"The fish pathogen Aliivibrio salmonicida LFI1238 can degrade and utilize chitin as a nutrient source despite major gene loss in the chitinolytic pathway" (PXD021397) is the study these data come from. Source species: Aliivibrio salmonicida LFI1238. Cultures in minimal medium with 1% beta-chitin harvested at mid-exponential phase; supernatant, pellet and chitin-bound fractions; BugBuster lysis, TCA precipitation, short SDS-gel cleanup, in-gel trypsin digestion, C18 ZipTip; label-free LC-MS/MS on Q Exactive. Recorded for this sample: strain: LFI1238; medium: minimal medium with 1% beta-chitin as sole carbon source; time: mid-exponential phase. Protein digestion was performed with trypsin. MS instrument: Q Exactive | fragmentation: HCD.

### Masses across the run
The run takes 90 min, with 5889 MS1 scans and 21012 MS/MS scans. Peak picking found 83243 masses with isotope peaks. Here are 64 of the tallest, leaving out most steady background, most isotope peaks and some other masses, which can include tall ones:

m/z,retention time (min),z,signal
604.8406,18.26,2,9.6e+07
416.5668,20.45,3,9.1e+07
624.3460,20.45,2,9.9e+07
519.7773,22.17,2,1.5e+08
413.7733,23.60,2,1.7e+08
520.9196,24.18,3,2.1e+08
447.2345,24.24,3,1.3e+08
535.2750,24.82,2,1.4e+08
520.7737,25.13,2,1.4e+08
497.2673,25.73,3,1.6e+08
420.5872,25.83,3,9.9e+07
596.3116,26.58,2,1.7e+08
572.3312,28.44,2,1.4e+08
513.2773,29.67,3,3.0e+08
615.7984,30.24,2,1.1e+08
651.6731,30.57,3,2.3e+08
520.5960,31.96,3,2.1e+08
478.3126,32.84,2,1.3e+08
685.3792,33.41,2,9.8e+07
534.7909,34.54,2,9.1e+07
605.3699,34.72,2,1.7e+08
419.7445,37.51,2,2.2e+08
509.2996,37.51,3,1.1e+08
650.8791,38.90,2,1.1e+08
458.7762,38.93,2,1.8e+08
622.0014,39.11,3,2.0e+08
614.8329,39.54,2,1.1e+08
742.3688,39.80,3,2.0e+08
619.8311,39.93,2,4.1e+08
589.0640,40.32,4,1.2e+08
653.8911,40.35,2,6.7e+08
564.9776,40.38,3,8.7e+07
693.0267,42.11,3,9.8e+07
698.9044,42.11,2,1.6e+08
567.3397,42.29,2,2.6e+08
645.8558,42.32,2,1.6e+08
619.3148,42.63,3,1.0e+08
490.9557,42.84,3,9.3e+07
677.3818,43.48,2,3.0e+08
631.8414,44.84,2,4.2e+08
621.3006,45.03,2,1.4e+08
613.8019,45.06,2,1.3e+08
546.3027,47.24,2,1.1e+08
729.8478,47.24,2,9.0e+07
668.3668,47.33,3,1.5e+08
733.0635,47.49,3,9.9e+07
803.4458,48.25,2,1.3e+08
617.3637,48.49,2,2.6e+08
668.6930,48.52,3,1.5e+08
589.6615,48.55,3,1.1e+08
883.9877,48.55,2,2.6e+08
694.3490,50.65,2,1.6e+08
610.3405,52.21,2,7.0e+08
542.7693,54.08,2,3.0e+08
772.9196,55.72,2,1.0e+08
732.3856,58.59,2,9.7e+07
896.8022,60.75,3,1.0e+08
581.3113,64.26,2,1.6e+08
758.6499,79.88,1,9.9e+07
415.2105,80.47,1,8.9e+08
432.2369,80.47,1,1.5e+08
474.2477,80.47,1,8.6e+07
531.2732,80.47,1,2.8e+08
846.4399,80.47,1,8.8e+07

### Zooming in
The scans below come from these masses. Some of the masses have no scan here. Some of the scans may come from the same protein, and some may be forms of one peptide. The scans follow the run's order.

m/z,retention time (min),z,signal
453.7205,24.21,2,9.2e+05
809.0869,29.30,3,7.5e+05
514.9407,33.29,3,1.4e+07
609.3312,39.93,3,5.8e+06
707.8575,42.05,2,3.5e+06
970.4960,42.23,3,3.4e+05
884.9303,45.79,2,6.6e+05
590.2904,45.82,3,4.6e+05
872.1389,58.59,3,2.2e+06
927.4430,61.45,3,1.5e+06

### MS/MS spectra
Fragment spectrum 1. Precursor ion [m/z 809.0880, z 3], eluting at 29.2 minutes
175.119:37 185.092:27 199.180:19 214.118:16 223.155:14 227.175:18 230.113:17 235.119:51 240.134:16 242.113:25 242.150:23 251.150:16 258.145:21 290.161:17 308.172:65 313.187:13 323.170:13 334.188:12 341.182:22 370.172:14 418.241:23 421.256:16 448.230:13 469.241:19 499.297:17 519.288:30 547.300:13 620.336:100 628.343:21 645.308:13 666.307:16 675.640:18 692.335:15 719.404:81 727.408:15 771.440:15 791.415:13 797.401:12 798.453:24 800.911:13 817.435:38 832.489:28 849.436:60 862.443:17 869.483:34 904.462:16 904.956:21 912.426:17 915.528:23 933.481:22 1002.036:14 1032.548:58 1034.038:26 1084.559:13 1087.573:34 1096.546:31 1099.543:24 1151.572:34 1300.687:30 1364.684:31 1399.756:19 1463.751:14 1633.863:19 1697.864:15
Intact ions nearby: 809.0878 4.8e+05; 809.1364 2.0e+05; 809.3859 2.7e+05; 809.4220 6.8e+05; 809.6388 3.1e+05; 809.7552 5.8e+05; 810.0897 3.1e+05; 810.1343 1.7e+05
Annotation:
175.119 y1 +R
418.241 y4 +GSV
519.288 y5 +T
620.336 y6 +T
719.404 y7 +V
832.489 y8 +I
1151.572 y11 +GDM[+15.9949]
1364.684 y13 +NV
1463.751 y14 +V
800.911 y15++ +H
1697.864 y16 +P
849.436 y16++
1034.038 y20++
1084.559 y21++ +T
258.145 b3 +VGT
915.528 y9-CH4SO
1087.573 y11-CH4SO
1300.687 y13-CH4SO
1399.756 y14-CH4SO
1633.863 y16-CH4SO
817.435 y16-CH4SO++
904.462 y17-H2O++
904.956 y17-NH3++
1002.036 y20-CH4SO++
240.134 b3-H2O
341.182 b4-H2O
469.241 b6-H2O
214.118 internal VN
230.113 internal TGA
235.119 internal PH
242.150 internal IQ
313.187 internal AIQ
334.188 internal PHV
448.230 internal PHVN
547.300 internal PHVNV
ID: VGTTGAIQPHVNVGDM[+15.9949]IVTTGSVR
Confidence: 99%
Source protein: Uridine phosphorylase (udp, B6ENM3)

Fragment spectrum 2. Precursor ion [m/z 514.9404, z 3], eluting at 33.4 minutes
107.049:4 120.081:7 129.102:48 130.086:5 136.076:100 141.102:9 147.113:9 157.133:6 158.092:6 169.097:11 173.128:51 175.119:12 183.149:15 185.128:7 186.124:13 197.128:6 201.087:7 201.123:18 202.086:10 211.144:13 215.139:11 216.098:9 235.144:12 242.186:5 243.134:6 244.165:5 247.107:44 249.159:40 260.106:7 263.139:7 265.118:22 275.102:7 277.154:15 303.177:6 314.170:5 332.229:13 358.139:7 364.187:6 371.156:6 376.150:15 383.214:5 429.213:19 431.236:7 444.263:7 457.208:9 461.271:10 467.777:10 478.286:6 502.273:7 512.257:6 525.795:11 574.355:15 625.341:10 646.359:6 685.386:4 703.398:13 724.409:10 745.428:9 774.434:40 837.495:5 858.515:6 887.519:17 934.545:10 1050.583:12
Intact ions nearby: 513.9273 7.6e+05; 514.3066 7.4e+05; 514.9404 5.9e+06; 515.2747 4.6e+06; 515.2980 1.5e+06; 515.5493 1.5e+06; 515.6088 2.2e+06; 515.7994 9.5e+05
Annotation:
147.113 y1 +K
332.229 y3 +GK
461.271 y4 +E
574.355 y5 +L
703.398 y6 +E
774.434 y7 +A
887.519 y8 +L
444.263 y8++
1050.583 y9 +Y
525.795 y9++
129.102 y1-H2O
130.086 y1-NH3
685.386 y6-H2O
275.102 b2-H2O
376.150 b3-H2O
265.118 a2
314.170 internal LAE
364.187 internal YTV
136.076 immonium Y
ID: EYTVYLAELEGKK
Confidence: 99%
Source protein: Uridine phosphorylase (udp, B6ENM3)

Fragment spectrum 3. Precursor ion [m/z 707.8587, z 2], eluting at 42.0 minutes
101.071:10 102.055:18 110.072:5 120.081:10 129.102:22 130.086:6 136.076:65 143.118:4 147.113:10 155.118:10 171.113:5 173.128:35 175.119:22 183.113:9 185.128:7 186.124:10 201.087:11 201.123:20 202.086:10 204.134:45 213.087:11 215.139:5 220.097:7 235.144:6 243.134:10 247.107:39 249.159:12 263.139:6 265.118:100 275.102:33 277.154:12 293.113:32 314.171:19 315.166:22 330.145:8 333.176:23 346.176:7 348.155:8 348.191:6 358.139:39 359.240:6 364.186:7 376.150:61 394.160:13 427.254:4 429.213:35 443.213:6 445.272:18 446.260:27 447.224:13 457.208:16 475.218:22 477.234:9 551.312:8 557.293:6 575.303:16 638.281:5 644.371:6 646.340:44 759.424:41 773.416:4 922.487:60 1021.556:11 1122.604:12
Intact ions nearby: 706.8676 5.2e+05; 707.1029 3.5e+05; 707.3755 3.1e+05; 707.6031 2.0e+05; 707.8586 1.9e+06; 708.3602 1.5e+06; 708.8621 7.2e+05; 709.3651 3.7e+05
Against scan 2, this peptide measures about 128.10 Da lighter. Recurring here: scan 2's y1. Shifted by that mass: scan 2's y3 to 204.134 (y2 here), y4 to 333.176 (y3 here), y5 to 446.260 (y4 here), y6 to 575.303 (y5 here), y7 to 646.340 (y6 here).
Annotation:
147.113 y1 +K
204.134 y2 +G
333.176 y3 +E
446.260 y4 +L
575.303 y5 +E
646.340 y6 +A
759.424 y7 +L
922.487 y8 +Y
1021.556 y9 +V
1122.604 y10 +T
293.113 b2 +EY
394.160 b3 +T
129.102 y1-H2O
130.086 y1-NH3
186.124 y2-H2O
315.166 y3-H2O
557.293 y5-H2O
275.102 b2-H2O
376.150 b3-H2O
475.218 b4-H2O
638.281 b5-H2O
102.055 a1
265.118 a2
173.128 internal TV-CO
183.113 internal TV-H2O
185.128 internal LA
201.087 internal AE
201.123 internal TV
215.139 internal EL-CO
235.144 internal VY-CO
243.134 internal EL
249.159 internal YL-CO
263.139 internal VY
277.154 internal YL
314.171 internal LAE
346.176 internal YTV-H2O
348.191 internal YLA
364.186 internal YTV
427.254 internal LAEL
443.213 internal AELE
477.234 internal YLAE
136.076 immonium Y
ID: EYTVYLAELEGK
Confidence: 99%
Source protein: Uridine phosphorylase (udp, B6ENM3)

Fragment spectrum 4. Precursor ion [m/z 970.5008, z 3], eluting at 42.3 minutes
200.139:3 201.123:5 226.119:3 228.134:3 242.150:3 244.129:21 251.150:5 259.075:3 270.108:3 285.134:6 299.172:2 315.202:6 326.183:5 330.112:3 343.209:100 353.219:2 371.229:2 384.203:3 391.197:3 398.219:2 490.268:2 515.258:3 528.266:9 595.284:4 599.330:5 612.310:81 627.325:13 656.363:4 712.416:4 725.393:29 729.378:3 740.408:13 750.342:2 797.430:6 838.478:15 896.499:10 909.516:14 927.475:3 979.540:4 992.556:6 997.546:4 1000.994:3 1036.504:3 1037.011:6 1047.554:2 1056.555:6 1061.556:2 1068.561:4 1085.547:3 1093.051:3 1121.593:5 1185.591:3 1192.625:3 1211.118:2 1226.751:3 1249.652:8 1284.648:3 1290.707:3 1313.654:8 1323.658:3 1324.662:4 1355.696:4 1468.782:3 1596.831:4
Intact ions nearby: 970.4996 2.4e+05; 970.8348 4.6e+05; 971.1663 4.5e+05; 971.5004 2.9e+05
Annotation:
343.209 y3 +PAR
515.258 y5 +GD
612.310 y6 +P
725.393 y7 +I
838.478 y8 +I
909.516 y9 +A
1056.555 y10 +M[+15.9949]
1185.591 y11 +E
1313.654 y13 +GA
1085.547 y21++
244.129 b3 +TAA
490.268 b5 +VF
627.325 b6 +H
740.408 b7 +L
797.430 b8 +G
896.499 b9 +V
997.546 b10 +T
1355.696 b13 +KDD
1468.782 b14 +L
1596.831 b15 +Q
927.475 b18++ +GAE
1000.994 b19++ +M[+15.9949]
1036.504 b20++ +A
1093.051 b21++ +I
326.183 y3-NH3
595.284 y6-NH3
992.556 y10-CH4SO
1121.593 y11-CH4SO
1192.625 y12-CH4SO
1249.652 y13-CH4SO
226.119 b3-H2O
979.540 b10-H2O
1323.658 b26-H2O++
599.330 a6
712.416 a7
201.123 internal VT
242.150 internal LQ
251.150 internal HL
270.108 internal PGD
285.134 internal FH
299.172 internal LQG
371.229 internal LGVT
384.203 internal VFH
398.219 internal FHL
1037.011 b20++ isotope
ID: TAAVFHLGVTKDDLQGAEM[+15.9949]AIIPGDPAR
Confidence: 99%
Source protein: Uridine phosphorylase (udp, B6ENM3)

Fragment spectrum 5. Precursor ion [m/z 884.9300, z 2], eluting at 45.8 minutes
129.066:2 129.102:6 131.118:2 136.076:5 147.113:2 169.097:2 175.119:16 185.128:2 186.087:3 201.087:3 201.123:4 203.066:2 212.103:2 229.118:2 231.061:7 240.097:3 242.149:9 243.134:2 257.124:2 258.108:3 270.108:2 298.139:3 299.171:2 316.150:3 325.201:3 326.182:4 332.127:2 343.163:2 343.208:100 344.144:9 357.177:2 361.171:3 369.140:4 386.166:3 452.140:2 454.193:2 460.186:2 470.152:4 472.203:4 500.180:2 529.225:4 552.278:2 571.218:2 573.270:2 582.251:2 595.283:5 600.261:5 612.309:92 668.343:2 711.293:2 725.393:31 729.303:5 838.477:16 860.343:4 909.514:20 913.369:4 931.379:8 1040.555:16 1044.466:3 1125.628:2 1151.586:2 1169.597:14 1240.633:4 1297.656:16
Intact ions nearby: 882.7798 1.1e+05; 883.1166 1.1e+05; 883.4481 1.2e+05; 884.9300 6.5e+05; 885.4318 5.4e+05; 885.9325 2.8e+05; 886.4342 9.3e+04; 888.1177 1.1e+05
Relative to scan 4, the neutral mass is about 1140.64 Da lighter. The peaks in common include scan 4's y3, y6, y7, y8 and y9.
Annotation:
175.119 y1 +R
343.208 y3 +PA
612.309 y6 +PGD
725.393 y7 +I
838.477 y8 +I
909.514 y9 +A
1040.555 y10 +M
1169.597 y11 +E
1240.633 y12 +A
1297.656 y13 +G
231.061 b2 +DD
344.144 b3 +L
472.203 b4 +Q
529.225 b5 +G
600.261 b6 +A
729.303 b7 +E
860.343 b8 +M
931.379 b9 +A
1044.466 b10 +I
326.182 y3-NH3
595.283 y6-NH3
1151.586 y11-H2O
454.193 b4-H2O
582.251 b6-H2O
711.293 b7-H2O
913.369 b9-H2O
203.066 a2
316.150 a3
129.066 internal GA
169.097 internal PA
185.128 internal AI
186.087 internal QG
201.087 internal AE
201.123 internal DL-CO
229.118 internal DL
240.097 internal GAE-H2O
242.149 internal LQ
257.124 internal QGA
258.108 internal GAE
270.108 internal PGD
299.171 internal LQG
332.127 internal AEM
357.177 internal DLQ
386.166 internal QGAE
ID: DDLQGAEMAIIPGDPAR
Confidence: 99%
Source protein: Uridine phosphorylase (udp, B6ENM3)

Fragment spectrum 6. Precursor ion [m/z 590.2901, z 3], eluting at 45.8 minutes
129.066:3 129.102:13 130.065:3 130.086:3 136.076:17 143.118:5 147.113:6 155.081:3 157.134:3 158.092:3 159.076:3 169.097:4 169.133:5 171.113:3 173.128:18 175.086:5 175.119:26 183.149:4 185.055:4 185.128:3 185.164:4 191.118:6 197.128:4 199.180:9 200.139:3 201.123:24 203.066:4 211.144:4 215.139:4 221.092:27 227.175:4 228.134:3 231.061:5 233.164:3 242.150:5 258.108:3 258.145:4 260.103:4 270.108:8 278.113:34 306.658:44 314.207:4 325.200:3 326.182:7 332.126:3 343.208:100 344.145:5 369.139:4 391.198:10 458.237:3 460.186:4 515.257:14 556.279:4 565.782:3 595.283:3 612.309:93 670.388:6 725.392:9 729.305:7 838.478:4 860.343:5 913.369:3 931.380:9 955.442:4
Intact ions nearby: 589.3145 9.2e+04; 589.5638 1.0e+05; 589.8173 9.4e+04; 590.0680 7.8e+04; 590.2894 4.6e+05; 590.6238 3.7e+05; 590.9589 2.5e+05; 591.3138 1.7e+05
Same neutral mass as scan 5, in a different charge state and at about the same time. Shared peaks include scan 5's b7, b8, b9, y1, y3, y6, y7 and y8.
Annotation:
175.119 y1 +R
343.208 y3 +PA
458.237 y4 +D
515.257 y5 +G
612.309 y6 +P
306.658 y6++
725.392 y7 +I
838.478 y8 +I
231.061 b2 +DD
344.145 b3 +L
729.305 b7
860.343 b8 +M
931.380 b9 +A
158.092 y1-NH3
325.200 y3-H2O
326.182 y3-NH3
595.283 y6-NH3
913.369 b9-H2O
203.066 a2
129.066 internal GA
155.081 internal PG
157.134 internal AI-CO
169.097 internal PA
183.149 internal IP-CO
185.128 internal AI
199.180 internal II-CO
211.144 internal IP
227.175 internal II
242.150 internal LQ
258.108 internal GAE
270.108 internal PGD
332.126 internal AEM
ID: DDLQGAEMAIIPGDPAR
Confidence: 99%
Source protein: Uridine phosphorylase (udp, B6ENM3)

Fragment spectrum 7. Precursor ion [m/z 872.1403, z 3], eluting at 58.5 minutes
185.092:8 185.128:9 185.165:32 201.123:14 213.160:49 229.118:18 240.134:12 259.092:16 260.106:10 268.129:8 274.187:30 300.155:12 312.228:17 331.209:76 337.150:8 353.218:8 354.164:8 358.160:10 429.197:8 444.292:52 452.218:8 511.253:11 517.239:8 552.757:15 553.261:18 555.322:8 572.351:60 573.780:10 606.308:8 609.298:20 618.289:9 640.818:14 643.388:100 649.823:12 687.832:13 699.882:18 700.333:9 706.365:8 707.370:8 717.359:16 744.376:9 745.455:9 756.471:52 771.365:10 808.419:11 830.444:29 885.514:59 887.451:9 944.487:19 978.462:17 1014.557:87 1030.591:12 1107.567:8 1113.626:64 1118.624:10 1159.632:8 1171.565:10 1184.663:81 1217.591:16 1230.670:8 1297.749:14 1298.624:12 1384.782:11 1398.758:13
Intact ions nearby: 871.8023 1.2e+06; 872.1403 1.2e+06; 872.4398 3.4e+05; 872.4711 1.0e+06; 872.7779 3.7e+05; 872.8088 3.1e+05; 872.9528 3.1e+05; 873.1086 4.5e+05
Annotation:
274.187 y2 +VR
331.209 y3 +G
444.292 y4 +L
572.351 y5 +Q
643.388 y6 +A
756.471 y7 +L
885.514 y8 +E
1014.557 y9 +E
1113.626 y10 +V
1184.663 y11 +A
1297.749 y12 +I
1384.782 y13 +S
213.160 b2 +IV
312.228 b3 +V
717.359 b7
830.444 b8 +I
944.487 b10 +GG
555.322 y5-NH3
185.165 a2
185.092 internal PS
185.128 internal IA
201.123 internal SI
229.118 internal VE
259.092 internal EE
260.106 internal VC[+57.0215]
300.155 internal AVE
358.160 internal VEE
429.197 internal AVEE
ID: IVVC[+57.0215]STGIGGPSTSIAVEELAQLGVR with an M+1 precursor
Confidence: 99%
Source protein: Uridine phosphorylase (udp, B6ENM3)

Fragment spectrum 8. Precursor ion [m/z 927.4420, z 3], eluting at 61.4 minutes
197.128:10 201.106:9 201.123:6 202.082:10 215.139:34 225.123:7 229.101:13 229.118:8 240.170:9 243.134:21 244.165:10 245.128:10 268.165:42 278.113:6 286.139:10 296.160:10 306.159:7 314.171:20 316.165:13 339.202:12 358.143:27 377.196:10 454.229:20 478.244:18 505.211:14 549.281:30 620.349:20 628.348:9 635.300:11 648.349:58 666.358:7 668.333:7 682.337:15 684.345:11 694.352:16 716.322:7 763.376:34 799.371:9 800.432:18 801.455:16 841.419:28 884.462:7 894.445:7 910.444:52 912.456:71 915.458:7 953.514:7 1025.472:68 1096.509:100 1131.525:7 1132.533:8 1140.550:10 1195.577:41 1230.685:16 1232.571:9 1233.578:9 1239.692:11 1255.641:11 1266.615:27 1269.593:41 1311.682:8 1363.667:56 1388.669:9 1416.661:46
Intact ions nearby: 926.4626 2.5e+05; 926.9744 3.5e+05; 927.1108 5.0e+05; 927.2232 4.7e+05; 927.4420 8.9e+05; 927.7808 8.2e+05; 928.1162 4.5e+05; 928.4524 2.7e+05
Annotation:
306.159 y2 +MR
377.196 y3 +A
478.244 y4 +T
549.281 y5 +A
648.349 y6 +V
763.376 y7 +D
910.444 y8 +F
1025.472 y9 +D
1096.509 y10 +A
1195.577 y11 +V
1266.615 y12 +A
1363.667 y13 +P
682.337 y13++
229.118 b2 +LD
286.139 b3 +G
694.352 b7
841.419 b8 +F
912.456 b9 +A
1140.550 b11 +PM
1269.593 b12 +E
635.300 b12++
1416.661 b13 +F
316.165 y6-NH3++
894.445 b9-H2O
201.123 a2
666.358 a7
884.462 a9
1388.669 a13
201.106 internal PM-CO
229.101 internal PM
245.128 internal FP
268.165 internal PAV
339.202 internal PAVA
358.143 internal PME
454.229 internal PAVAD
505.211 internal PMEF
ID: LDGASLHFAPMEFPAVADFDVATAMR with an M+1 precursor
Confidence: 99%
Source protein: Uridine phosphorylase (udp, B6ENM3)

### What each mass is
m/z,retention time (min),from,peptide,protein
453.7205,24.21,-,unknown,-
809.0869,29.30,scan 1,VGTTGAIQPHVNVGDM[+15.9949]IVTTGSVR,udp
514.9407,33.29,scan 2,EYTVYLAELEGKK,udp
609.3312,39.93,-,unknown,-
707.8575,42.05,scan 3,EYTVYLAELEGK,udp
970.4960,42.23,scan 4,TAAVFHLGVTKDDLQGAEM[+15.9949]AIIPGDPAR,udp
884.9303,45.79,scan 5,DDLQGAEMAIIPGDPAR,udp
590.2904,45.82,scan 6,DDLQGAEMAIIPGDPAR,udp
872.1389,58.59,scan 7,IVVC[+57.0215]STGIGGPSTSIAVEELAQLGVR with an M+1 precursor,udp
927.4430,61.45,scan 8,LDGASLHFAPMEFPAVADFDVATAMR with an M+1 precursor,udp

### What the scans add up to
- Scans 1, 2, 3, 4, 5, 6, 7 and 8: 7 peptides of Uridine phosphorylase (udp, B6ENM3). These scans cover residues 2-29, 48-86 and 91-140 of its 252 residues.